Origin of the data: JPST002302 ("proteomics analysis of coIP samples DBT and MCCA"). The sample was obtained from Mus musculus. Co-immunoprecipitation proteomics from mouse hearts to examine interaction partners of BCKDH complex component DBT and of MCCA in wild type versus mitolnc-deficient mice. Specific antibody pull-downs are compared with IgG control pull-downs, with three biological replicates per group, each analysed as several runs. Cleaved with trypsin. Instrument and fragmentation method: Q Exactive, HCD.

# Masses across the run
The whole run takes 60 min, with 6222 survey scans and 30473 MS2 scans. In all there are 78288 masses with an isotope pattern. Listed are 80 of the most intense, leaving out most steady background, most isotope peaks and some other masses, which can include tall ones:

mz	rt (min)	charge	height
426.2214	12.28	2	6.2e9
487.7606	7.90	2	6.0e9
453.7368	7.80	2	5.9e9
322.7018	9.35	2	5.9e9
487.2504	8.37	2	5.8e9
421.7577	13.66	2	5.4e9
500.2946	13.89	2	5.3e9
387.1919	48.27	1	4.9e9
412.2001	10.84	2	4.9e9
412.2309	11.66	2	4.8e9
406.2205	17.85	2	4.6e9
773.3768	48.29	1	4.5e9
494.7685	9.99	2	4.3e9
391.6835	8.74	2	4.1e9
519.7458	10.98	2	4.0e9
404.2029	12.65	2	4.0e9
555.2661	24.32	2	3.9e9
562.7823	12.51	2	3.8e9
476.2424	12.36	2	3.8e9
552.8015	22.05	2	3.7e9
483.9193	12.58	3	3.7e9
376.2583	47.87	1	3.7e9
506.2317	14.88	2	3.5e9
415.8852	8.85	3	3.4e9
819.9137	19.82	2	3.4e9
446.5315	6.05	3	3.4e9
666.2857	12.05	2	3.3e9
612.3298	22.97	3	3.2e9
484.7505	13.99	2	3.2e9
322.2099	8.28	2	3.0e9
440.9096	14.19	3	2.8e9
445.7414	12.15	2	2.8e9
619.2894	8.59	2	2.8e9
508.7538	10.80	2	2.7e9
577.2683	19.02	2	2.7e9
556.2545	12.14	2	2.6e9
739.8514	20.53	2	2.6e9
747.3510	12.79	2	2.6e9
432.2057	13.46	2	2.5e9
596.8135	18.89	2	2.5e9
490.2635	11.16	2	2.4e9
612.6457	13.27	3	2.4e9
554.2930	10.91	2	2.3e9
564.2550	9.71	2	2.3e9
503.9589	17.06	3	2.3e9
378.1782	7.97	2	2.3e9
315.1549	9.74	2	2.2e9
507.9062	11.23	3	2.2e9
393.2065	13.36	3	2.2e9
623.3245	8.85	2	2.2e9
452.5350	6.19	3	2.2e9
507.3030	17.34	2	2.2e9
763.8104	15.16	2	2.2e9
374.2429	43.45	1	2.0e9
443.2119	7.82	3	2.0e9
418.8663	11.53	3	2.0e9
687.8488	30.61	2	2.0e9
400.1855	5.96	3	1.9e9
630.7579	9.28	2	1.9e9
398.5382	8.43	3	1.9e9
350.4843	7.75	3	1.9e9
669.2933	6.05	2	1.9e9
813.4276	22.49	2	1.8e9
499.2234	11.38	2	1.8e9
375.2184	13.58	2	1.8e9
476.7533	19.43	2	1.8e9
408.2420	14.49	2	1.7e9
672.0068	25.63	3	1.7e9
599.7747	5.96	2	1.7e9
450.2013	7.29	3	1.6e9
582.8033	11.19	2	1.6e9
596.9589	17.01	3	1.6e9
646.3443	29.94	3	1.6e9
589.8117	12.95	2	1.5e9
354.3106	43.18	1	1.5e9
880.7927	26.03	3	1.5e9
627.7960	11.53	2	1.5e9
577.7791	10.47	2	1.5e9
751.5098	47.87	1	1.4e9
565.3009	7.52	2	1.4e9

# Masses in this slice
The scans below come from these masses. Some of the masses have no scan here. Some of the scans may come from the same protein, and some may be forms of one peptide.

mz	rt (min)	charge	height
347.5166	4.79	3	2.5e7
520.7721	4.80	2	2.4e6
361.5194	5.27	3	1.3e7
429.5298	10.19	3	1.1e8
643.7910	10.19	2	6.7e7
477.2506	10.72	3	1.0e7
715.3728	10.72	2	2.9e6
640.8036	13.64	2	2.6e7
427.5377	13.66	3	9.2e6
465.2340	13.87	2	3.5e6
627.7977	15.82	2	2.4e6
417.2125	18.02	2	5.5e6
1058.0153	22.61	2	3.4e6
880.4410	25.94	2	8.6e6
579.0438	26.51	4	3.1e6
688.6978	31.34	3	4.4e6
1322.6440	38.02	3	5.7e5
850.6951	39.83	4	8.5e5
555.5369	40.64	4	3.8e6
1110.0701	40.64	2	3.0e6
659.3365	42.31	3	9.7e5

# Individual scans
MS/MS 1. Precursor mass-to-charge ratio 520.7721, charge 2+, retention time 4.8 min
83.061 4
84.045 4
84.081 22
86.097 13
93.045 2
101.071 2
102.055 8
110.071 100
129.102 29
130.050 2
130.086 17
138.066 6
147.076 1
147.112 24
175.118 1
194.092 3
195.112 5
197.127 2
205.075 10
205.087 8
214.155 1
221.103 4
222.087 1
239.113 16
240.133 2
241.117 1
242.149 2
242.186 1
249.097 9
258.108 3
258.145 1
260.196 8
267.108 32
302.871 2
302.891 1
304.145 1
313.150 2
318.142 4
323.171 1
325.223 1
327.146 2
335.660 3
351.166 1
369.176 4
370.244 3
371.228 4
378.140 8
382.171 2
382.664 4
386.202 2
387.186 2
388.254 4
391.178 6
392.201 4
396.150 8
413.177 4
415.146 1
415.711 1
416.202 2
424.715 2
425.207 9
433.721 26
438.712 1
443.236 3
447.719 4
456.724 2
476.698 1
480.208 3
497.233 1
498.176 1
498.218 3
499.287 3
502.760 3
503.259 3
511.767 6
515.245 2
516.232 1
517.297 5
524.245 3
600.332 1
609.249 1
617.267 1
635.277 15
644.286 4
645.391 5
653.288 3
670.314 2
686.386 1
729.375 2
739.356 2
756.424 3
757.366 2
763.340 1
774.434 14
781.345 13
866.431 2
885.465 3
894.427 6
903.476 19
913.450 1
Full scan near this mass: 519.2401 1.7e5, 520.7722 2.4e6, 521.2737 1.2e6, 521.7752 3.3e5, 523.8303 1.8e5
Putative IDs: {"HEEKEQIK": "99%"}
Protein: Keratin, type II cuticular Hb1 (Krt81, Q9ERE2) (or a close relative), a common contaminant
Ion assignments: 84.045 [imm. E-H2O] | 84.081 [imm. K-NH3] | 86.097 [imm. L/I] | 101.071 [imm. Q] | 102.055 [imm. E] | 110.071 [imm. H] | 129.102 [y1-H2O] | 130.086 [y1-NH3] | 147.112 [y1] | 214.155 [int QI-CO] | 239.113 [a2] | 240.133 [int EK-H2O] | 242.149 [int QI] | 242.186 [y2-H2O] | 249.097 [b2-H2O] | 258.108 [int EQ] | 258.145 [int EK] | 260.196 [y2] | 267.108 [b2] | 318.142 [b5-H2O^2] | 327.146 [b5^2] | 369.176 [int EEK-H2O] | 370.244 [y3-H2O] | 371.228 [y3-NH3] | 378.140 [b3-H2O] | 382.171 [b6-H2O^2] | 382.664 [b6-NH3^2] | 386.202 [int KEQ] | 387.186 [int EEK] | 388.254 [y3] | 391.178 [b6^2] | 396.150 [b3] | 438.712 [b7-H2O^2] | 443.236 [y7-H2O^2] | 447.719 [b7^2] | 499.287 [y4-H2O] | 511.767 [precursor-H2O^2] | 515.245 [int EKEQ] | 516.232 [int EEKE] | 517.297 [y4] | 524.245 [b4] | 635.277 [b5-H2O] | 645.391 [y5] | 653.288 [b5] | 756.424 [y6-H2O] | 763.340 [b6-H2O] | 774.434 [y6] | 781.345 [b6] | 866.431 [a7] | 885.465 [y7-H2O] | 894.427 [b7] | 903.476 [y7]

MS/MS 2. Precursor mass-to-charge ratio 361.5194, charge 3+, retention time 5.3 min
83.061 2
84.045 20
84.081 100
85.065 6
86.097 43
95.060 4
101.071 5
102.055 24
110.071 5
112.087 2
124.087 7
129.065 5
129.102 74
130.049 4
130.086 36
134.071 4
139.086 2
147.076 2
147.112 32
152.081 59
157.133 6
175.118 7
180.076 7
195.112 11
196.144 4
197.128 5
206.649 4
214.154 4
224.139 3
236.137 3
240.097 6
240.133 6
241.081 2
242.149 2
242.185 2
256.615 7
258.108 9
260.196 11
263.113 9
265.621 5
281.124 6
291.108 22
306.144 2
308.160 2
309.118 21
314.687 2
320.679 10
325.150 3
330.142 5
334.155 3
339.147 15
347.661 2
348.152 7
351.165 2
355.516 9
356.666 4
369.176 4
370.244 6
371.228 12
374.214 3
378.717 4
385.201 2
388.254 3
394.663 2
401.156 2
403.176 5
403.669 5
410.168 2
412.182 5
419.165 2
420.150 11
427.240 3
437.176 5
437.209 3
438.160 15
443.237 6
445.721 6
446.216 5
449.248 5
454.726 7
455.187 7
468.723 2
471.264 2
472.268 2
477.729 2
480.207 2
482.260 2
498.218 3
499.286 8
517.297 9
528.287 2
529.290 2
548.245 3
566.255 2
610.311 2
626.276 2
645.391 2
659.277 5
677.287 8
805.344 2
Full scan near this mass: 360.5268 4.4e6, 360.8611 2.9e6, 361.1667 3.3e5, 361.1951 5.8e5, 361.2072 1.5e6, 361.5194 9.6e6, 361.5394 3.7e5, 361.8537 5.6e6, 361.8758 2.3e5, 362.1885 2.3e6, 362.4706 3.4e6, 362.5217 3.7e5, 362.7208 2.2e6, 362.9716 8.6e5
Compared with scan 1, this peptide measures about 42.01 Da heavier. The peaks in common include scan 1's y1, y2, y3, y4 and y5. Moved by the same mass, divided by the ion's charge: that scan's b2 to 309.118, b3 to 438.160, b4 to 566.255, b5^2 to 348.152, b6^2 to 412.182.
Putative IDs: {"(+42.01)-HEEKEQIK": "90%"}
Protein: Keratin, type II cuticular Hb1 (Krt81, Q9ERE2) (or a close relative), a common contaminant
Ion assignments: 84.045 [imm. E-H2O] | 84.081 [imm. K-NH3] | 86.097 [imm. L/I] | 101.071 [imm. Q] | 102.055 [imm. E] | 110.071 [imm. H] | 129.102 [y1-H2O] | 130.086 [y1-NH3] | 147.112 [y1] | 152.081 [a1] | 180.076 [b1] | 214.154 [int QI-CO] | 240.097 [int EQ-H2O] | 242.149 [int QI] | 242.185 [y2-H2O] | 258.108 [int EQ] | 260.196 [y2] | 281.124 [a2] | 291.108 [b2-H2O] | 309.118 [b2] | 314.687 [y5-NH3^2] | 339.147 [b5-H2O^2] | 348.152 [b5^2] | 355.516 [precursor-H2O^3] | 370.244 [y3-H2O] | 371.228 [y3-NH3] | 378.717 [y6-H2O^2] | 388.254 [y3] | 403.176 [b6-H2O^2] | 403.669 [b6-NH3^2] | 410.168 [a3] | 412.182 [b6^2] | 420.150 [b3-H2O] | 438.160 [b3] | 443.237 [y7-H2O^2] | 468.723 [b7^2] | 499.286 [y4-H2O] | 517.297 [y4] | 548.245 [b4-H2O] | 566.255 [b4] | 645.391 [y5] | 677.287 [b5-H2O] | 805.344 [b6-H2O]

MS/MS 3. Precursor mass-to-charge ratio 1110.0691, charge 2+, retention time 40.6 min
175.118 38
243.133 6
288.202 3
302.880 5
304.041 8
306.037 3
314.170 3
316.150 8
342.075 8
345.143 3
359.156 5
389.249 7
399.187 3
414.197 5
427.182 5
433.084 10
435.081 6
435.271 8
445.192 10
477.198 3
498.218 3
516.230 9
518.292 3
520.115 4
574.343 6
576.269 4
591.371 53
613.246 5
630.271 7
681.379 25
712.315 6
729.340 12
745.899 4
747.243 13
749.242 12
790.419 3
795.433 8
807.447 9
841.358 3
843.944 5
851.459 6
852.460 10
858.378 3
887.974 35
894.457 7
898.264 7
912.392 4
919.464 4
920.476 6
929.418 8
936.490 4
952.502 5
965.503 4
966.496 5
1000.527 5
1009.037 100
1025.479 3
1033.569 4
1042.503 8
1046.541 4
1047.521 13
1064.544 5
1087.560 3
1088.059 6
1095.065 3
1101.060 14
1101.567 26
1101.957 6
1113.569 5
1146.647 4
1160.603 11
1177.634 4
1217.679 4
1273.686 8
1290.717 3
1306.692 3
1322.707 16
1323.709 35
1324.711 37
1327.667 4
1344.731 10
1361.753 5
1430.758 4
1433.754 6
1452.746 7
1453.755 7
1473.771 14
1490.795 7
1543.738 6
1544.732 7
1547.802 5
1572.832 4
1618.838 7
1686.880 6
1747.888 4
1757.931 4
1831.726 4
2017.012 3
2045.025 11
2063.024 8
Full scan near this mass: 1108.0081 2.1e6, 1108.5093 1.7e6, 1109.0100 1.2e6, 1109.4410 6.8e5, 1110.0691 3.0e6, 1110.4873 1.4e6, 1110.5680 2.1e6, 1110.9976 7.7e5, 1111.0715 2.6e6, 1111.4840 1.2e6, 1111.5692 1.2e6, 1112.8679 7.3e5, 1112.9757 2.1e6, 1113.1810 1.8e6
Putative IDs: {"SDLEANVEALIQETDFLRR": "99%"}
Ion assignments: 175.118 [y1] | 243.133 [int LE] | 314.170 [int LEA] | 316.150 [b3] | 359.156 [int QET] | 414.197 [int EANV] | 427.182 [b4-H2O] | 445.192 [b4] | 498.218 [b5-H2O] | 516.230 [b5] | 574.343 [y4-NH3] | 591.371 [y4] | 613.246 [b6-NH3] | 630.271 [b6] | 681.379 [y11^2] | 712.315 [b7-NH3] | 729.340 [b7] | 745.899 [y12^2] | 790.419 [y6-NH3] | 795.433 [y13^2] | 807.447 [y6] | 841.358 [b8-NH3] | 843.944 [y14-NH3^2] | 852.460 [y14^2] | 858.378 [b8] | 887.974 [y15^2] | 912.392 [b9-NH3] | 919.464 [y7-NH3] | 929.418 [b9] | 936.490 [y7] | 952.502 [y16^2] | 1000.527 [y17-NH3^2] | 1009.037 [y17^2] | 1025.479 [b10-NH3] | 1042.503 [b10] | 1046.541 [y8-H2O] | 1047.521 [y8-NH3] | 1064.544 [y8] | 1101.060 [precursor-H2O^2] | 1101.567 [precursor-H2O^2 13C] | 1160.603 [y9-NH3] | 1177.634 [y9] | 1273.686 [y10-NH3] | 1290.717 [y10] | 1344.731 [y11-NH3] | 1361.753 [y11] | 1473.771 [y12-NH3] | 1490.795 [y12] | 1572.832 [y13-NH3] | 1686.880 [y14-NH3] | 2017.012 [a18] | 2045.025 [b18]

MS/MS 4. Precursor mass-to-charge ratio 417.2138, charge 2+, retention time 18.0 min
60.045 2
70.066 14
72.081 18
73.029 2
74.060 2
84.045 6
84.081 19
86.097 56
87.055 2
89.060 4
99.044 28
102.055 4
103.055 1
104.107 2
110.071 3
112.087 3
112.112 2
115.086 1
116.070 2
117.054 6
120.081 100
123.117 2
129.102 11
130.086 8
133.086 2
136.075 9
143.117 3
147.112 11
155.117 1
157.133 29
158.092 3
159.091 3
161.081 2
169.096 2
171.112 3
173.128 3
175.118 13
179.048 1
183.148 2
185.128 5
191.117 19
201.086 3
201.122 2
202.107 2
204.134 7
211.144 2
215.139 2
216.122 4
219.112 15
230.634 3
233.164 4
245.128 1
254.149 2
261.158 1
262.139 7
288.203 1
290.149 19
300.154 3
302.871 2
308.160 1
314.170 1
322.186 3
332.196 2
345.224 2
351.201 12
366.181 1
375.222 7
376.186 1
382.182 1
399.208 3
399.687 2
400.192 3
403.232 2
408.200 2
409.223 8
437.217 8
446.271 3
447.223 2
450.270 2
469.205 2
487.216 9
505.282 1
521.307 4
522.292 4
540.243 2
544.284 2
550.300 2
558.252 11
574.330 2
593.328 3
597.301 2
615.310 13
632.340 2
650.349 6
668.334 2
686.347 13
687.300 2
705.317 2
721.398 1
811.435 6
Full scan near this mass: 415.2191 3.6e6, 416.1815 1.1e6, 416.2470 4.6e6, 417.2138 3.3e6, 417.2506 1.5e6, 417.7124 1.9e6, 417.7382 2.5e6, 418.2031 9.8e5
Putative IDs: {"FAAFIDK with a sodium ion in place of a proton (+21.982 Da) (unlocalised)": "90%"}
Ion assignments: 84.081 [imm. K-NH3] | 86.097 [imm. L/I] | 120.081 [imm. F] | 129.102 [y1-H2O] | 130.086 [y1-NH3] | 147.112 [y1] | 191.117 [a2] | 219.112 [b2] | 233.164 [int FI-CO] | 261.158 [int FI] | 290.149 [b3] | 308.160 [y5^2] | 332.196 [int AFI] | 403.232 [int AAFI] | 409.223 [a4] | 437.217 [b4] | 469.205 [int AFID(+21.98)] | 550.300 [b5] | 597.301 [y5-H2O] | 615.310 [y5] | 668.334 [y6-H2O] | 686.347 [y6]

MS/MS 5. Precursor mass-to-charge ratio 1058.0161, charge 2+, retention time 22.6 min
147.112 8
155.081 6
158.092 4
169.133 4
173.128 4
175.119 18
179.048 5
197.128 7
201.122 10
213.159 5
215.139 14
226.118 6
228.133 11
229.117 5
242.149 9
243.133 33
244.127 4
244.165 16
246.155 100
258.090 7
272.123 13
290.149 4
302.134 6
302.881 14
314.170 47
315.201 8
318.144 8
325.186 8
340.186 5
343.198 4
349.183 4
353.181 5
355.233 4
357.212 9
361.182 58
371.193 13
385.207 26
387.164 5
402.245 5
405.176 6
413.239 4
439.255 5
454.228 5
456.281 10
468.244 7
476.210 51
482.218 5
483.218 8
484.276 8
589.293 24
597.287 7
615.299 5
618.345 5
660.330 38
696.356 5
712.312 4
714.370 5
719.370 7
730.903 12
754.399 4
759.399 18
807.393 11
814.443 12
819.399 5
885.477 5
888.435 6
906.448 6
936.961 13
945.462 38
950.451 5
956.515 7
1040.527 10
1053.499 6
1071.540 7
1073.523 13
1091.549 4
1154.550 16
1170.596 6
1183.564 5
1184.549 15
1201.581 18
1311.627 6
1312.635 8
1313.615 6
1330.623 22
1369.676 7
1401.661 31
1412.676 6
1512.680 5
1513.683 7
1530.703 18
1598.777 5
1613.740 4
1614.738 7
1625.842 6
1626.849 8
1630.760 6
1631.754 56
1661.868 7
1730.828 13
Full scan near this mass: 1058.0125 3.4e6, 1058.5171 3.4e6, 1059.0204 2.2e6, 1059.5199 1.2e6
Putative IDs: {"LEAAVTQSEQQGE(+57.02)AALADAR": "20%", "LEAAVTQSE(+57.02)QQGEAALADAR": "15%"}
Same sequence; the site is what is uncertain.
Protein: Keratin, type II cuticular Hb1 (Krt81, Q9ERE2) (or a close relative), a common contaminant, if the peptide is right
Ion assignments (best match): 158.092 [y1-NH3] | 175.119 [y1] | 215.139 [a2] | 242.149 [int AAV] | 243.133 [b2] | 246.155 [y2] | 272.123 [int EAA] | 314.170 [b3] | 343.198 [int AAVT] | 357.212 [a4] | 361.182 [y3] | 371.193 [int EAAV] | 385.207 [b4] | 456.281 [a5] | 484.276 [b5] | 696.356 [b7-NH3] | 936.961 [y18^2] | 1513.683 [y14-NH3] | 1530.703 [y14] | 1613.740 [y15-H2O] | 1614.738 [y15-NH3] | 1631.754 [y15] | 1730.828 [y16]

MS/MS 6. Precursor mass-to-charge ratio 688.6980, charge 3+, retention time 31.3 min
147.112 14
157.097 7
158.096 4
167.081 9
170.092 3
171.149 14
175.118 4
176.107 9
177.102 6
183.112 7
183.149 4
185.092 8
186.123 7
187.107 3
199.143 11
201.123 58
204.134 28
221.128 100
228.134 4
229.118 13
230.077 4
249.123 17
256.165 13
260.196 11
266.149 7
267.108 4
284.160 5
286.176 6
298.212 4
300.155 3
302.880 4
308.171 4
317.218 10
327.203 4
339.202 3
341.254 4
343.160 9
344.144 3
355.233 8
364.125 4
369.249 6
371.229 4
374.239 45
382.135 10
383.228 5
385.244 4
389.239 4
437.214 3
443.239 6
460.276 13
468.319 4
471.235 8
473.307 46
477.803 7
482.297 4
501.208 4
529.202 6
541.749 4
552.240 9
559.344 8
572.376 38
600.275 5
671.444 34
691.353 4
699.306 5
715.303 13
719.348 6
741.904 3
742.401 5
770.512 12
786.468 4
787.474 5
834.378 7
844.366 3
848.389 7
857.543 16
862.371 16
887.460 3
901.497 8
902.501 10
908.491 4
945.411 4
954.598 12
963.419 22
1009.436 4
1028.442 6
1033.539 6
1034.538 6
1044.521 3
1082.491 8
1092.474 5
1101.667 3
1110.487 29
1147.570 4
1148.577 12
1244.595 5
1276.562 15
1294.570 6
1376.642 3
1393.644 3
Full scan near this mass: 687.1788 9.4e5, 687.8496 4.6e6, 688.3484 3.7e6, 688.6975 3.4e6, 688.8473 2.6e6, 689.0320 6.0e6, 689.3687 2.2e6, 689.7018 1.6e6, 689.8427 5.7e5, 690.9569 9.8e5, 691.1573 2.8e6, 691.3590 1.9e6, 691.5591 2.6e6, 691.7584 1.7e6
Putative IDs: {"TFYGLHQ(+0.98)DFPSVVVVGLGK": "99%"}
Protein: Cytosol aminopeptidase (Lap3, Q9CPY7)
Ion assignments: 147.112 [y1] | 157.097 [int VG] | 167.081 [int PS-H2O] | 171.149 [int VV-CO] | 185.092 [int PS] | 186.123 [y2-H2O] | 187.107 [y2-NH3] | 199.143 [int VV] | 204.134 [y2] | 221.128 [a2] | 228.134 [int GLG] | 249.123 [b2] | 256.165 [int VVG] | 266.149 [int PSV-H2O] | 267.108 [int HQ(+0.98)] | 284.160 [int PSV] | 286.176 [int SVV] | 298.212 [int VVV] | 308.171 [int GLH] | 317.218 [y3] | 327.203 [int VGLG] | 355.233 [int VVVG] | 369.249 [int VVGL] | 374.239 [y4] | 382.135 [int HQ(+0.98)D] | 383.228 [int PSVV] | 385.244 [int SVVV] | 437.214 [int GLHQ(+0.98)] | 471.235 [int YGLH] | 473.307 [y5] | 477.803 [y10^2] | 482.297 [int PSVVV] | 529.202 [int HQ(+0.98)DF] | 572.376 [y6] | 671.444 [y7] | 691.353 [a6] | 719.348 [b6] | 741.904 [y14^2] | 742.401 [y14^2 13C] | 770.512 [y8] | 848.389 [b7] | 857.543 [y9] | 908.491 [y17^2] | 945.411 [b8-H2O] | 954.598 [y10] | 963.419 [b8] | 1082.491 [a9] | 1092.474 [b9-H2O] | 1101.667 [y11] | 1110.487 [b9] | 1276.562 [b11-H2O] | 1294.570 [b11] | 1393.644 [b12]

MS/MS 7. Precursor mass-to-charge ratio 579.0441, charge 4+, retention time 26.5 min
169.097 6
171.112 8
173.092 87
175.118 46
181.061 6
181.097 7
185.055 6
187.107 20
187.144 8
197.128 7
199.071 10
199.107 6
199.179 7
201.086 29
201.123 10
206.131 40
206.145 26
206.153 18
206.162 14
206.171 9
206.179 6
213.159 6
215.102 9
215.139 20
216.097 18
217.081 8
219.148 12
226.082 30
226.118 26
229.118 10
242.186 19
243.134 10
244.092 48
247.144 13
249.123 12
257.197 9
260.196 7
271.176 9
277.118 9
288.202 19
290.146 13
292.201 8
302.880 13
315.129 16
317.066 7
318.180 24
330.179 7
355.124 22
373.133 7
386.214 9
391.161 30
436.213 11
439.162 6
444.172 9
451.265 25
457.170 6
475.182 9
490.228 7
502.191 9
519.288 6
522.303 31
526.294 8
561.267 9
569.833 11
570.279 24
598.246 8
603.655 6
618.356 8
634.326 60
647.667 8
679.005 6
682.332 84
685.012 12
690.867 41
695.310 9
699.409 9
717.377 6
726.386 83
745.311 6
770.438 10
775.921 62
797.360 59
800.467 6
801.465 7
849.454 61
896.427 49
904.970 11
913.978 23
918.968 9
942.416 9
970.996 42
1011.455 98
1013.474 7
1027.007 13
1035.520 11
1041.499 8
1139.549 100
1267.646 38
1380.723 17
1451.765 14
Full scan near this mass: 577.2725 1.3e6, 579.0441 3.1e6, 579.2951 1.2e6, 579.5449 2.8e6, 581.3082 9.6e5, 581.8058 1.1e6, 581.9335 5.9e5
Putative IDs: {"ATAENEFVALKKDVDC(+57.02)AYLR": "99%"}
Protein: Keratin, type II cuticular Hb1 (Krt81, Q9ERE2) (or a close relative), a common contaminant
Ion assignments: 171.112 [int VA] | 173.092 [b2] | 175.118 [y1] | 187.107 [int DV-CO] | 201.086 [int AE] | 215.102 [int DV] | 216.097 [int EN-CO] | 219.148 [int FV-CO] | 226.082 [int EN-H2O] | 226.118 [b3-H2O] | 242.186 [int LK] | 244.092 [int EN] | 247.144 [int FV] | 249.123 [int EF-CO] | 257.197 [int KK] | 271.176 [y2-NH3] | 277.118 [int EF] | 288.202 [y2] | 315.129 [int AEN] | 318.180 [int FVA] | 355.124 [int ENE-H2O] | 373.133 [int ENE] | 391.161 [int NEF] | 444.172 [int AENE] | 451.265 [y3] | 490.228 [int NEFV] | 522.303 [y4] | 570.279 [y9^2] | 598.246 [b6-H2O] | 634.326 [y10^2] | 647.667 [y16^3] | 682.332 [y5] | 690.867 [y11^2] | 717.377 [y12-H2O^2] | 726.386 [y12^2] | 745.311 [b7-H2O] | 775.921 [y13^2] | 797.360 [y6] | 849.454 [y14^2] | 896.427 [y7] | 904.970 [y15-H2O^2] | 913.978 [y15^2] | 970.996 [y16^2] | 1011.455 [y8] | 1013.474 [b18^2] | 1027.007 [y17-NH3^2] | 1035.520 [y17^2] | 1139.549 [y9] | 1267.646 [y10] | 1380.723 [y11] | 1451.765 [y12]

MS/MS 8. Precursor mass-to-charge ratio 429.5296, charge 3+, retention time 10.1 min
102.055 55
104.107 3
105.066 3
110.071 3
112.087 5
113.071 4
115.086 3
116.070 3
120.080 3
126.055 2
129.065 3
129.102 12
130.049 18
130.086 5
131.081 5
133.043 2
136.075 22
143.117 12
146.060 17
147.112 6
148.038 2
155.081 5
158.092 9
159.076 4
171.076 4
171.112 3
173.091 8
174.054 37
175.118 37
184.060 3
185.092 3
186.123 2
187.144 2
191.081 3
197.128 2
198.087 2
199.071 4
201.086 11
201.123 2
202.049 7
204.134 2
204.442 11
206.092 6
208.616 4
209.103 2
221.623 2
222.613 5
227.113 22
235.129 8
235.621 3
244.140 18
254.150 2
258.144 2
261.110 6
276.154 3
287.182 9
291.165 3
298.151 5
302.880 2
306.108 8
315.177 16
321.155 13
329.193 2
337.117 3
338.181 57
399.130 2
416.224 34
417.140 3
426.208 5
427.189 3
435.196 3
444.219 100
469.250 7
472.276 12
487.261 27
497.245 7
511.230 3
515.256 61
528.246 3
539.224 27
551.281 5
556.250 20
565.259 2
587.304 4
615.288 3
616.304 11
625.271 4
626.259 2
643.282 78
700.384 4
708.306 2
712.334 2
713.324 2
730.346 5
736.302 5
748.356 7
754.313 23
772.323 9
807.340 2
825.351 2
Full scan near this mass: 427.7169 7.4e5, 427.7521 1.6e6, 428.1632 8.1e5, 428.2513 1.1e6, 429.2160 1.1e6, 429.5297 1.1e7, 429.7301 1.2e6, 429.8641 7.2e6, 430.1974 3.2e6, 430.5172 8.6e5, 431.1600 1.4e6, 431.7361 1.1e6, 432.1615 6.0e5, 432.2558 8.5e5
Putative IDs: {"SRAEAESW(+31.99)YR": "90%"}
Ion assignments: 102.055 [imm. E] | 112.087 [imm. R-NH3] | 136.075 [imm. Y] | 158.092 [b3^2] | 173.091 [int AE-CO] | 175.118 [y1] | 201.086 [int AE] | 222.613 [b4^2] | 227.113 [b2-NH3] | 244.140 [b2] | 287.182 [a3] | 298.151 [b3-NH3] | 306.108 [int SW(+31.99)] | 315.177 [b3] | 321.155 [y2-NH3] | 338.181 [y2] | 416.224 [a4] | 426.208 [b4-H2O] | 427.189 [b4-NH3] | 444.219 [b4] | 487.261 [a5] | 497.245 [b5-H2O] | 515.256 [b5] | 539.224 [y3-NH3] | 556.250 [y3] | 625.271 [y4-H2O] | 626.259 [y4-NH3] | 643.282 [y4] | 713.324 [b7-H2O] | 754.313 [y5-H2O] | 772.323 [y5] | 825.351 [y6-H2O]

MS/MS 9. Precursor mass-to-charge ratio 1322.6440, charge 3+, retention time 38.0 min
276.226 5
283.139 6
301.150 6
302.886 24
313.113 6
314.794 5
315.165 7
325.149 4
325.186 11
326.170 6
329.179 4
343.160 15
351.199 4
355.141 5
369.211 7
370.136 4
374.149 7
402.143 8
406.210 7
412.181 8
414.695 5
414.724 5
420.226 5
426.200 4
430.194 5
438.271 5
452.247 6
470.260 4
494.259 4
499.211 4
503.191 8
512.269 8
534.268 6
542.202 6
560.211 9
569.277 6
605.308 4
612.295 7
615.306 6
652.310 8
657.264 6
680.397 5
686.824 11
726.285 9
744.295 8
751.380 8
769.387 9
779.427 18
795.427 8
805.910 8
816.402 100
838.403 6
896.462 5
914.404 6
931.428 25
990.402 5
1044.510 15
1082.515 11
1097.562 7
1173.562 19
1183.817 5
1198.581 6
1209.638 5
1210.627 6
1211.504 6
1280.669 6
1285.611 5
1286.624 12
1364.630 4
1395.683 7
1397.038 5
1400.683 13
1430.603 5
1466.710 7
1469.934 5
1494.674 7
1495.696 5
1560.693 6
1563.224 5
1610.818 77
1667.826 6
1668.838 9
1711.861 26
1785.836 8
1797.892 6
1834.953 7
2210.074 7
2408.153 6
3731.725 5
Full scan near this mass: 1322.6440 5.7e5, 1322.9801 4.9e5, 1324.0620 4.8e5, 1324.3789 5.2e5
Putative IDs: {"S(+27.99)GGIC(+57.02)GPSPPC(+57.02)ITTVSVNESLLTPLNLEIDPNAQC(+57.02)VK": "20%", "(+27.99)-SGGIC(+57.02)GPSPPC(+57.02)ITTVSVNESLLTPLNLEIDPNAQC(+57.02)VK": "15%"}
Same sequence; the site is what is uncertain.
Protein: Keratin, type II cuticular Hb1 (Krt81, Q9ERE2) (or a close relative), a common contaminant, if the peptide is right
Ion assignments (best match): 283.139 [int PNA] | 301.150 [int SVN] | 315.165 [a4] | 325.149 [b4-H2O] | 325.186 [int PLN] | 326.170 [int IDP] | 343.160 [b4] | 355.141 [int PPC(+57.02)] | 402.143 [int C(+57.02)GPS] | 406.210 [y3] | 430.194 [int SVNE] | 438.271 [int PLNL] | 470.260 [int LNLE] | 503.191 [b5] | 534.268 [y4] | 542.202 [b6-H2O] | 560.211 [b6] | 569.277 [int PPC(+57.02)IT] | 605.308 [y5] | 652.310 [int PSPPC(+57.02)I] | 657.264 [b7] | 680.397 [int PLNLEI] | 726.285 [b8-H2O] | 744.295 [b8] | 805.910 [y14^2] | 816.402 [y7] | 914.404 [y8-NH3] | 931.428 [y8] | 1044.510 [y9] | 1173.562 [y10] | 1211.504 [b12] | 1400.683 [y12] | 1494.674 [b15-H2O] | 1610.818 [y14] | 1711.861 [y15]

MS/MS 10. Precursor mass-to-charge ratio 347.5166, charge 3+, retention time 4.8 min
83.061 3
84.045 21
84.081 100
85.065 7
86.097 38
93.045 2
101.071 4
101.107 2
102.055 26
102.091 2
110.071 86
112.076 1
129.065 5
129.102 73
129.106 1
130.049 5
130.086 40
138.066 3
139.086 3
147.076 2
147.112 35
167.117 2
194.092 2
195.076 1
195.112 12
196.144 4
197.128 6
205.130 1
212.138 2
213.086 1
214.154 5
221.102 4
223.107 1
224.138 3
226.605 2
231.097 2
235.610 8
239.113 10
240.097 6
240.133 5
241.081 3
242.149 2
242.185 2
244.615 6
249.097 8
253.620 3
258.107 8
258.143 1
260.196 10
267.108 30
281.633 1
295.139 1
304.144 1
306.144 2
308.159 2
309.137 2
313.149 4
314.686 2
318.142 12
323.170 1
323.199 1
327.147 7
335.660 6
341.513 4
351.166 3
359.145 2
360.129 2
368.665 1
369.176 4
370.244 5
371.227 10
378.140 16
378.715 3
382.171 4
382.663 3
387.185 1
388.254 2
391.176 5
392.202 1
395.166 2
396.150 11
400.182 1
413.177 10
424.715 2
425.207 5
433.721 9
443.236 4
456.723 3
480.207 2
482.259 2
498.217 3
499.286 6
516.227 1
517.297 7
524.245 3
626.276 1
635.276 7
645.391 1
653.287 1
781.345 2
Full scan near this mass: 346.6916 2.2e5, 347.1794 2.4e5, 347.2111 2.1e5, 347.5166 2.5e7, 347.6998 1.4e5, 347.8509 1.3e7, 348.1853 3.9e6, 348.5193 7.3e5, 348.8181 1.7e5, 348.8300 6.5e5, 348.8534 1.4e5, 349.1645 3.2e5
Same neutral mass as scan 1, at another charge and at about the same time. Shared peaks include that scan's b5^2, b6, b6^2, y1, y2, y3, y4 and y5.
Putative IDs: {"HEEKEQIK": "99%"}
Protein: Keratin, type II cuticular Hb1 (Krt81, Q9ERE2) (or a close relative), a common contaminant
Ion assignments: 84.045 [imm. E-H2O] | 84.081 [imm. K-NH3] | 86.097 [imm. L/I] | 101.071 [imm. Q] | 101.107 [imm. K] | 102.055 [imm. E] | 110.071 [imm. H] | 129.102 [y1-H2O] | 130.086 [y1-NH3] | 147.112 [y1] | 214.154 [int QI-CO] | 239.113 [a2] | 240.097 [int EQ-H2O] | 240.133 [int EK-H2O] | 242.149 [int QI] | 242.185 [y2-H2O] | 249.097 [b2-H2O] | 253.620 [b4-H2O^2] | 258.107 [int EQ] | 258.143 [int EK] | 260.196 [y2] | 267.108 [b2] | 314.686 [y5-NH3^2] | 318.142 [b5-H2O^2] | 323.199 [y5^2] | 327.147 [b5^2] | 341.513 [precursor-H2O^3] | 369.176 [int EEK-H2O] | 370.244 [y3-H2O] | 371.227 [y3-NH3] | 378.140 [b3-H2O] | 378.715 [y6-H2O^2] | 382.171 [b6-H2O^2] | 382.663 [b6-NH3^2] | 387.185 [int EEK] | 388.254 [y3] | 391.176 [b6^2] | 396.150 [b3] | 443.236 [y7-H2O^2] | 499.286 [y4-H2O] | 516.227 [int EEKE] | 517.297 [y4] | 524.245 [b4] | 635.276 [b5-H2O] | 645.391 [y5] | 653.287 [b5] | 781.345 [b6]

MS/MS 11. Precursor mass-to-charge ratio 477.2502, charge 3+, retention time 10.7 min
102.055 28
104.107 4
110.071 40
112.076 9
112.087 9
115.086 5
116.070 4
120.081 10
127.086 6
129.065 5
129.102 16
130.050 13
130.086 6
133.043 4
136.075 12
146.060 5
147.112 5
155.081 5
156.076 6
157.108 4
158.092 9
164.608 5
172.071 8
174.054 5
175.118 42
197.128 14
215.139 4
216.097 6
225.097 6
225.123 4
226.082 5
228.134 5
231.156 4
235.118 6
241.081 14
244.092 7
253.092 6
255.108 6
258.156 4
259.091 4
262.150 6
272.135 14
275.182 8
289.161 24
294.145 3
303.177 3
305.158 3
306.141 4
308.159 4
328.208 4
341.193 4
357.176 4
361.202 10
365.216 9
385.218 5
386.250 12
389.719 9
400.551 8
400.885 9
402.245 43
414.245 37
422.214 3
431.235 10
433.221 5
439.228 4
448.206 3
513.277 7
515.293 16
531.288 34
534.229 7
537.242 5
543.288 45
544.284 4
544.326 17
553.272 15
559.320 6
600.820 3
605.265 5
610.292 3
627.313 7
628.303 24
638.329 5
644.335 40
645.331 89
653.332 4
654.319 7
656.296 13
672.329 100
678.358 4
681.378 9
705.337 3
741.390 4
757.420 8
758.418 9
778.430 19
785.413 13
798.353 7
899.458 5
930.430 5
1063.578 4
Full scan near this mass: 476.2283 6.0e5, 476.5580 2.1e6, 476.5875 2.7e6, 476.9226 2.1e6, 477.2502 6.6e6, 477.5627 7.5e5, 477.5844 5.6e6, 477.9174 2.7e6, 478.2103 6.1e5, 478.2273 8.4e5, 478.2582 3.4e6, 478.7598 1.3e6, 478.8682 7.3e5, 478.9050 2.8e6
Putative IDs: {"RTREEINELNR": "90%"}
Protein: Keratin, type II cuticular Hb1 (Krt81, Q9ERE2) (or a close relative), a common contaminant
Ion assignments: 102.055 [imm. E] | 112.087 [imm. R-NH3] | 157.108 [y1-H2O] | 158.092 [y1-NH3] | 175.118 [y1] | 258.156 [b2] | 272.135 [y2-NH3] | 289.161 [y2] | 357.176 [int EIN] | 385.218 [y3-NH3] | 402.245 [y3] | 513.277 [y4-H2O] | 531.288 [y4] | 627.313 [y5-H2O] | 628.303 [y5-NH3] | 645.331 [y5] | 741.390 [y6-NH3] | 758.418 [y6] | 899.458 [b7]

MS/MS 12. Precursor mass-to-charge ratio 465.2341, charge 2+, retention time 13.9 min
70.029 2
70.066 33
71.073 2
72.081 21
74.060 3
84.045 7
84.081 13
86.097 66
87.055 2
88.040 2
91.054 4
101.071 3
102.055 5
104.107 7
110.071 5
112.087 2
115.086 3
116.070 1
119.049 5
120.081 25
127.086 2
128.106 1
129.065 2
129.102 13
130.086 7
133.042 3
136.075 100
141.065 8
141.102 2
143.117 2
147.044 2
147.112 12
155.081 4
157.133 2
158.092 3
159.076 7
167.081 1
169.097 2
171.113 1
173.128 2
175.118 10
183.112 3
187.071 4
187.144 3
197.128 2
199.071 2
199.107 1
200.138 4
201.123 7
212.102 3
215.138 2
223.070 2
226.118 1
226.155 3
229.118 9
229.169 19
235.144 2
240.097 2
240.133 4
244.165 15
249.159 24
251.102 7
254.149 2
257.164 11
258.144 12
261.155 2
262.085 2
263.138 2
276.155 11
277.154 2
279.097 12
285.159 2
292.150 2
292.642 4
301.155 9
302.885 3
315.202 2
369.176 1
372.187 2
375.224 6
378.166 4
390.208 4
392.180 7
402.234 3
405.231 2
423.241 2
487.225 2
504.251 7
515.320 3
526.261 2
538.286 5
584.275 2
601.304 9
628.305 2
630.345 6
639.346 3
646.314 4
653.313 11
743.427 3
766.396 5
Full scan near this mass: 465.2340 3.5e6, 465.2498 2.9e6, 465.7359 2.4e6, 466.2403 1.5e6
Putative IDs: {"YIDYVEK": "99%"}
Protein: Serpin B13 (Serpinb13, Q8CDC0)
Ion assignments: 72.081 [imm. V] | 84.045 [imm. E-H2O] | 84.081 [imm. K-NH3] | 86.097 [imm. L/I] | 88.040 [imm. D] | 102.055 [imm. E] | 129.102 [y1-H2O] | 130.086 [y1-NH3] | 136.075 [imm. Y] | 147.112 [y1] | 201.123 [int ID-CO] | 229.118 [int ID] | 235.144 [int YV-CO] | 249.159 [a2] | 251.102 [int DY-CO] | 258.144 [y2-H2O] | 263.138 [int YV] | 276.155 [y2] | 277.154 [b2] | 279.097 [int DY] | 375.224 [y3] | 378.166 [int DYV] | 392.180 [b3] | 538.286 [y4] | 653.313 [y5] | 766.396 [y6]

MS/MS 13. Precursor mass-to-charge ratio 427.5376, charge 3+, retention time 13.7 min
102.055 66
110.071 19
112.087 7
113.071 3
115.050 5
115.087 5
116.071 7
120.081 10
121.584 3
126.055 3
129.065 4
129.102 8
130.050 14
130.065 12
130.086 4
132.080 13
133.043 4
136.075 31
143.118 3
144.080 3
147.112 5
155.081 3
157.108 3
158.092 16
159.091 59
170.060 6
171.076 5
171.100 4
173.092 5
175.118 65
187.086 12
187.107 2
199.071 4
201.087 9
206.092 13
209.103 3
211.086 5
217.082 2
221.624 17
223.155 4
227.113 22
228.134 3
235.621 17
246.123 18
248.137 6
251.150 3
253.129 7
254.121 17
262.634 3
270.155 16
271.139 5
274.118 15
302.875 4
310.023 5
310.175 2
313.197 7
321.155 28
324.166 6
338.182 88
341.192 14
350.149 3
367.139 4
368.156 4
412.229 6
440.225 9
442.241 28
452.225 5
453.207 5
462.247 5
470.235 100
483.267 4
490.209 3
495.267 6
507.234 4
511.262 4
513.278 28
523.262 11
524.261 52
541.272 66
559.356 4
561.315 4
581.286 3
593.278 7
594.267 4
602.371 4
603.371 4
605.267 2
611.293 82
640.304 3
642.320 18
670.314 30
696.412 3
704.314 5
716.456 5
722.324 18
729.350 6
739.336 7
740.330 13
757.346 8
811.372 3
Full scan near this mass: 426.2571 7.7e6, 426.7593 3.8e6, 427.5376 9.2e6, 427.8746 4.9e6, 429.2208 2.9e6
Putative IDs: {"(+26.02)-SRAEAESWYR": "90%"}
Ion assignments: 102.055 [imm. E] | 112.087 [imm. R-NH3] | 136.075 [imm. Y] | 157.108 [y1-H2O] | 158.092 [y1-NH3] | 159.091 [imm. W] | 171.100 [b3^2] | 173.092 [int AE-CO] | 175.118 [y1] | 199.071 [int ES-H2O] | 201.087 [int AE] | 217.082 [int ES] | 235.621 [b4^2] | 246.123 [int SW-CO] | 253.129 [b2-NH3] | 254.121 [y3-NH3^2] | 262.634 [y3^2] | 270.155 [b2] | 271.139 [b5^2] | 274.118 [int SW] | 313.197 [a3] | 321.155 [y2-NH3] | 324.166 [b3-NH3] | 338.182 [y2] | 341.192 [b3] | 350.149 [int WY] | 442.241 [a4] | 452.225 [b4-H2O] | 453.207 [b4-NH3] | 470.235 [b4] | 507.234 [y3-NH3] | 513.278 [a5] | 523.262 [b5-H2O] | 524.261 [y3] | 541.272 [b5] | 593.278 [y4-H2O] | 594.267 [y4-NH3] | 611.293 [y4] | 642.320 [a6] | 670.314 [b6] | 722.324 [y5-H2O] | 729.350 [a7] | 739.336 [b7-H2O] | 740.330 [y5] | 757.346 [b7] | 811.372 [y6]

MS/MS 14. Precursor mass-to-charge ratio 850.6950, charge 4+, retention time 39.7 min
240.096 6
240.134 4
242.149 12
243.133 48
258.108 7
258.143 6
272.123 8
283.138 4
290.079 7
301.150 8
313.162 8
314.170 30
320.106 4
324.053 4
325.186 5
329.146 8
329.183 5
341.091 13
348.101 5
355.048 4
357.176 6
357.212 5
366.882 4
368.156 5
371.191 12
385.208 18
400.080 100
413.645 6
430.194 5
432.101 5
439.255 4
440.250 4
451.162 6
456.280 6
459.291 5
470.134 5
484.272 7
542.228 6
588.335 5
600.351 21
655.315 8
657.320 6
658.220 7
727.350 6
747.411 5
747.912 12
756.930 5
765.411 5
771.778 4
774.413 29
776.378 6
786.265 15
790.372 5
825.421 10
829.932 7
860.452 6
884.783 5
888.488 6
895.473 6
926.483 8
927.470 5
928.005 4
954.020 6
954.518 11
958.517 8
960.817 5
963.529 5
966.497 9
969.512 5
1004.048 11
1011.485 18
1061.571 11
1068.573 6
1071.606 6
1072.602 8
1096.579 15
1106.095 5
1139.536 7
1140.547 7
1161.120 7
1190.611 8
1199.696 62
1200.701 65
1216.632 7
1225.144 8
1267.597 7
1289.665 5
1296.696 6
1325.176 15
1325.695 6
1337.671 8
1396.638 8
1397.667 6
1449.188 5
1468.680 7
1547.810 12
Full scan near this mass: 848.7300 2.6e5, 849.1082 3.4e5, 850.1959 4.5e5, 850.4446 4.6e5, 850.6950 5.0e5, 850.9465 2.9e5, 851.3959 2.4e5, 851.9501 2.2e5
Putative IDs: {"LEAAVTQSEQQGEAALADARC(+57.02)KLAELEGALQK with an M+1 precursor": "80%"}
Protein: Keratin, type II cuticular Hb1 (Krt81, Q9ERE2) (or a close relative), a common contaminant, if the peptide is right
Ion assignments: 240.096 [int GEA-H2O] | 242.149 [int AAV] | 243.133 [b2] | 258.108 [int GEA] | 258.143 [y2-NH3] | 272.123 [int EAA] | 314.170 [b3] | 329.146 [int GEAA] | 329.183 [int VTQ] | 357.212 [a4] | 371.191 [int EAAV] | 385.208 [b4] | 456.280 [a5] | 459.291 [y4] | 484.272 [b5] | 600.351 [y11^2] | 958.517 [y9] | 1011.485 [b20-H2O^2] | 1071.606 [y10] | 1072.602 [y10 13C] | 1199.696 [y11] | 1200.701 [y11 13C]

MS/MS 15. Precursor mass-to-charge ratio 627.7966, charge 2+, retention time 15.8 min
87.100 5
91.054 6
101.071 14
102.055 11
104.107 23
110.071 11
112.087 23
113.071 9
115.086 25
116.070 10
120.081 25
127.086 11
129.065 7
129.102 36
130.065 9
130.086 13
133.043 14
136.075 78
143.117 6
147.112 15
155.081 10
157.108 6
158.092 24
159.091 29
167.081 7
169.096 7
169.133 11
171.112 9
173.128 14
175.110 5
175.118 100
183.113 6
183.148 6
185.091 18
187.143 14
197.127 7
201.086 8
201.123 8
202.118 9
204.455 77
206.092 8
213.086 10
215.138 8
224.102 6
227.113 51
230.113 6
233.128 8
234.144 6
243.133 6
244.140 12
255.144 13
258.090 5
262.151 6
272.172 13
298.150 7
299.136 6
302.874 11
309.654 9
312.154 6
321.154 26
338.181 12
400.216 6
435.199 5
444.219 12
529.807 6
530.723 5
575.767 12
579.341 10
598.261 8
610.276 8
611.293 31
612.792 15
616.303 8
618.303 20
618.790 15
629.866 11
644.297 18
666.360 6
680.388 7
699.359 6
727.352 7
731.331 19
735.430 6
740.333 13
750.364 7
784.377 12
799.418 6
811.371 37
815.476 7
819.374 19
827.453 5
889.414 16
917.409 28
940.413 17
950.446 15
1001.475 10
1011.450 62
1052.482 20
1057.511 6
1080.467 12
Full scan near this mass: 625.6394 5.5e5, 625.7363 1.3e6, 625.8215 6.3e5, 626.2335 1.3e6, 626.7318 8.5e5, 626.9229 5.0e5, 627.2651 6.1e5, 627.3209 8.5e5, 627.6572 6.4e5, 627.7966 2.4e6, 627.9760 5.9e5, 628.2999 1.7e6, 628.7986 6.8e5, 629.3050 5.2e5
Compared with scan 13, this peptide measures about 26.01 Da lighter. Recurring here: scan 13's y1, y2, y4, y5 and y6. Moved by the same mass: that scan's b2 to 244.140, b4 to 444.219, b6 to 644.297, b7 to 731.331.
Putative IDs: {"SRAEAESWYR": "99%"}
Ion assignments: 102.055 [imm. E] | 112.087 [imm. R-NH3] | 136.075 [imm. Y] | 157.108 [y1-H2O] | 158.092 [y1-NH3] | 159.091 [imm. W] | 175.118 [y1] | 201.086 [int AE] | 227.113 [b2-NH3] | 244.140 [b2] | 298.150 [b3-NH3] | 321.154 [y2-NH3] | 338.181 [y2] | 444.219 [b4] | 575.767 [y9-NH3^2] | 611.293 [y4] | 616.303 [a6] | 618.790 [precursor-H2O^2] | 644.297 [b6] | 731.331 [b7] | 740.333 [y5] | 811.371 [y6] | 889.414 [a8] | 917.409 [b8] | 940.413 [y7] | 1011.450 [y8] | 1052.482 [a9] | 1080.467 [b9]

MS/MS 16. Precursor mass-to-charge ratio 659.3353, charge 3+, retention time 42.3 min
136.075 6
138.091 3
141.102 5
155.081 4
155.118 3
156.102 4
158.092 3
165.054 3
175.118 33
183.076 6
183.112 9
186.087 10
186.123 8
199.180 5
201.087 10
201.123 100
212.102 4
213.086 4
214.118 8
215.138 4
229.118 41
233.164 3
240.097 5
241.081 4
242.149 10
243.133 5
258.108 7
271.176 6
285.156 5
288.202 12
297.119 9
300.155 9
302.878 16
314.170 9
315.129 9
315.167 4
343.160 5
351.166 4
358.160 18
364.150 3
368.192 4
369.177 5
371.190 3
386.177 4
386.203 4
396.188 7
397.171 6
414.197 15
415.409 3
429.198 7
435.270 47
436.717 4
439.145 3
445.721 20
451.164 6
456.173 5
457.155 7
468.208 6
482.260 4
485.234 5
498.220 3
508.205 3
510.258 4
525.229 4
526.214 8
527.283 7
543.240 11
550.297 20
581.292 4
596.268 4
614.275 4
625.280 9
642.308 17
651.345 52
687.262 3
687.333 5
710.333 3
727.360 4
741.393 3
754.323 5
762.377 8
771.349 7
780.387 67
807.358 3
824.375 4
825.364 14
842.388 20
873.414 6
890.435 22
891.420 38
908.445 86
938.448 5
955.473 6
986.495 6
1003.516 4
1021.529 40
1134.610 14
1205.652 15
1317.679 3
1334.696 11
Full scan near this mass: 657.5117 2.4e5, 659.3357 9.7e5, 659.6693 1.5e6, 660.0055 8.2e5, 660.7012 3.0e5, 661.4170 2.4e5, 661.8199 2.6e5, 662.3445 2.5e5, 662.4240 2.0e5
Putative IDs: {"DLEANVEALIQETDFLR": "99%"}
Ion assignments: 158.092 [y1-NH3] | 175.118 [y1] | 183.076 [int EA-H2O] | 186.087 [int AN] | 186.123 [int NV-CO] | 201.087 [int EA] | 201.123 [a2] | 214.118 [int NV] | 215.138 [int LE-CO] | 229.118 [b2] | 240.097 [int QE-H2O] | 242.149 [int IQ] | 243.133 [int LE] | 258.108 [int QE] | 271.176 [y2-NH3] | 285.156 [int ANV] | 288.202 [y2] | 297.119 [int EAN-H2O] | 300.155 [int VEA] | 314.170 [int LEA] | 315.129 [int EAN] | 343.160 [int NVE] | 358.160 [b3] | 364.150 [int TDF] | 371.190 [int IQE] | 414.197 [int EANV] | 429.198 [b4] | 435.270 [y3] | 445.721 [y7-H2O^2] | 525.229 [b5-H2O] | 526.214 [b5-NH3] | 543.240 [b5] | 550.297 [y4] | 625.280 [b6-NH3] | 642.308 [b6] | 651.345 [y5] | 754.323 [b7-NH3] | 762.377 [y6-H2O] | 771.349 [b7] | 780.387 [y6] | 824.375 [b8-H2O] | 825.364 [b8-NH3] | 842.388 [b8] | 890.435 [y7-H2O] | 891.420 [y7-NH3] | 908.445 [y7] | 938.448 [b9-NH3] | 955.473 [b9] | 1003.516 [y8-H2O] | 1021.529 [y8] | 1134.610 [y9] | 1205.652 [y10] | 1334.696 [y11]

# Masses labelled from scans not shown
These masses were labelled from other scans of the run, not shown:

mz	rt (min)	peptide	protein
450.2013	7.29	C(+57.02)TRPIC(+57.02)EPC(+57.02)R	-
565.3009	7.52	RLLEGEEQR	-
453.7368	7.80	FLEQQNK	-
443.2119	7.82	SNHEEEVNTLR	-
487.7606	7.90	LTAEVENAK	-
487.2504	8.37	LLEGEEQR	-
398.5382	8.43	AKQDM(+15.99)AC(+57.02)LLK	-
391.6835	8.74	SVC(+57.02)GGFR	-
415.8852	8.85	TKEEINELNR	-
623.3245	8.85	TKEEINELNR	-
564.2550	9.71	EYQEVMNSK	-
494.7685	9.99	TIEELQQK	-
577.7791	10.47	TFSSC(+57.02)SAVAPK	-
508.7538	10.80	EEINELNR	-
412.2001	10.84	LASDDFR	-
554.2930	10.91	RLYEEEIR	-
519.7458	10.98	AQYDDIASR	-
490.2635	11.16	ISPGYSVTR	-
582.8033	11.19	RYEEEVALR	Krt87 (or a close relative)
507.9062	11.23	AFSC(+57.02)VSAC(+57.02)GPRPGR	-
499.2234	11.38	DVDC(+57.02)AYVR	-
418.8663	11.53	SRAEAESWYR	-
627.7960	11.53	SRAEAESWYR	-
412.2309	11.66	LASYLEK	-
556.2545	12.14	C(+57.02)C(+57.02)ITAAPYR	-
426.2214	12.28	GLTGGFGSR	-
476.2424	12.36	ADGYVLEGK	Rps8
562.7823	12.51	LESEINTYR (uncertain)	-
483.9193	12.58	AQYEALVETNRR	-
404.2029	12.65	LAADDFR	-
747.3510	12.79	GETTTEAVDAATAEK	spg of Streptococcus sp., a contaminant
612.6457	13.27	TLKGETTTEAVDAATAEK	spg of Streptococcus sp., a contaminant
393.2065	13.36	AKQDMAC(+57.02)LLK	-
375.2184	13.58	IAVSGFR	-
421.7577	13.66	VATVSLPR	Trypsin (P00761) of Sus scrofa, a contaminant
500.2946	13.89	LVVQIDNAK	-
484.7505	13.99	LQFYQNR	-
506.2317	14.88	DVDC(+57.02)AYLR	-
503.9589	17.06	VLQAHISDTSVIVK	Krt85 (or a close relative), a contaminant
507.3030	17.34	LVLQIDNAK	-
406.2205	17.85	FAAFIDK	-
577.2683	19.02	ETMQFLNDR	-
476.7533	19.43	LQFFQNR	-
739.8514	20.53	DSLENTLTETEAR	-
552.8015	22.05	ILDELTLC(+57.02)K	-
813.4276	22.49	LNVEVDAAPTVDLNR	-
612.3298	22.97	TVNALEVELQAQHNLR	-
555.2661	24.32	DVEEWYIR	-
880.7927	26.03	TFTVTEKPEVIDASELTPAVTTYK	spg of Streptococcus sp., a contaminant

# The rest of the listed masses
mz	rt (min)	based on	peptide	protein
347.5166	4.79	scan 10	HEEKEQIK	Krt81 (or a close relative), a contaminant
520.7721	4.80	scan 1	HEEKEQIK	Krt81 (or a close relative), a contaminant
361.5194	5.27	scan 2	(+42.01)-HEEKEQIK	Krt81 (or a close relative), a contaminant
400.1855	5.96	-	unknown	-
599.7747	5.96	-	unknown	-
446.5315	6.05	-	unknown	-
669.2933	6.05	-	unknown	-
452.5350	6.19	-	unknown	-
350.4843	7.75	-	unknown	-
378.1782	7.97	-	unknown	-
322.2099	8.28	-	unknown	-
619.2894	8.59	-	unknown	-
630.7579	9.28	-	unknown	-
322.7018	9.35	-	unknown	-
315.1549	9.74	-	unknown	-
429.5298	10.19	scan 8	SRAEAESW(+31.99)YR	-
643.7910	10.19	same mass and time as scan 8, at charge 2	SRAEAESW(+31.99)YR	-
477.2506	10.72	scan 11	RTREEINELNR	Krt81 (or a close relative), a contaminant
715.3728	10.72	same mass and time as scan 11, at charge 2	RTREEINELNR	Krt81 (or a close relative), a contaminant
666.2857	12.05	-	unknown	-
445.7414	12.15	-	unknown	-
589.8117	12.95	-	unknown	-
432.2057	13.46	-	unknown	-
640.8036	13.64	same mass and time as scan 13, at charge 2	(+26.02)-SRAEAESWYR	-
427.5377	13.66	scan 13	(+26.02)-SRAEAESWYR	-
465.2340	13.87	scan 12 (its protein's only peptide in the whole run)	YIDYVEK	Serpinb13 (rests on one peptide)
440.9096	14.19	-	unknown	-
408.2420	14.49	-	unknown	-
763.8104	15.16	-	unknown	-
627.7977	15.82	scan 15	SRAEAESWYR	-
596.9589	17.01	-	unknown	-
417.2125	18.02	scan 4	FAAFIDK with a sodium ion in place of a proton (+21.982 Da) (unlocalised)	-
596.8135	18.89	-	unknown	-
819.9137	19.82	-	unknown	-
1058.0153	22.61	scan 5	LEAAVTQSEQQGE(+57.02)AALADAR (only a guess)	Krt81 (or a close relative), a contaminant, if the peptide is right
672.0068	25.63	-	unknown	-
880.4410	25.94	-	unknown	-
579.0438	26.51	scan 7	ATAENEFVALKKDVDC(+57.02)AYLR	Krt81 (or a close relative), a contaminant
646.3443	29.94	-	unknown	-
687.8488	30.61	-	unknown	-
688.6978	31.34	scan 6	TFYGLHQ(+0.98)DFPSVVVVGLGK	Lap3
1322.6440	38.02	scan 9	S(+27.99)GGIC(+57.02)GPSPPC(+57.02)ITTVSVNESLLTPLNLEIDPNAQC(+57.02)VK (only a guess)	Krt81 (or a close relative), a contaminant, if the peptide is right
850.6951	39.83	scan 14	LEAAVTQSEQQGEAALADARC(+57.02)KLAELEGALQK with an M+1 precursor (uncertain)	Krt81 (or a close relative), a contaminant, if the peptide is right
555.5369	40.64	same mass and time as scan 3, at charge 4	SDLEANVEALIQETDFLRR	-
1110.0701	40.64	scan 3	SDLEANVEALIQETDFLRR	-
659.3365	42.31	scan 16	DLEANVEALIQETDFLR	-
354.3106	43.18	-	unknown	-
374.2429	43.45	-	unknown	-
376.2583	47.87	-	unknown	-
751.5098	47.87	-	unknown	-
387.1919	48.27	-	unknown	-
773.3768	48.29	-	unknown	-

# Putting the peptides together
- Scans 1, 2, 7, 10 and 11: 3 peptides of Keratin, type II cuticular Hb1 (Krt81, Q9ERE2), a common contaminant. These scans cover residues 104-111, 202-221 and 317-327 of its 481 residues. Each could also come from a close relative. Scans 5, 9 and 14 may belong here too.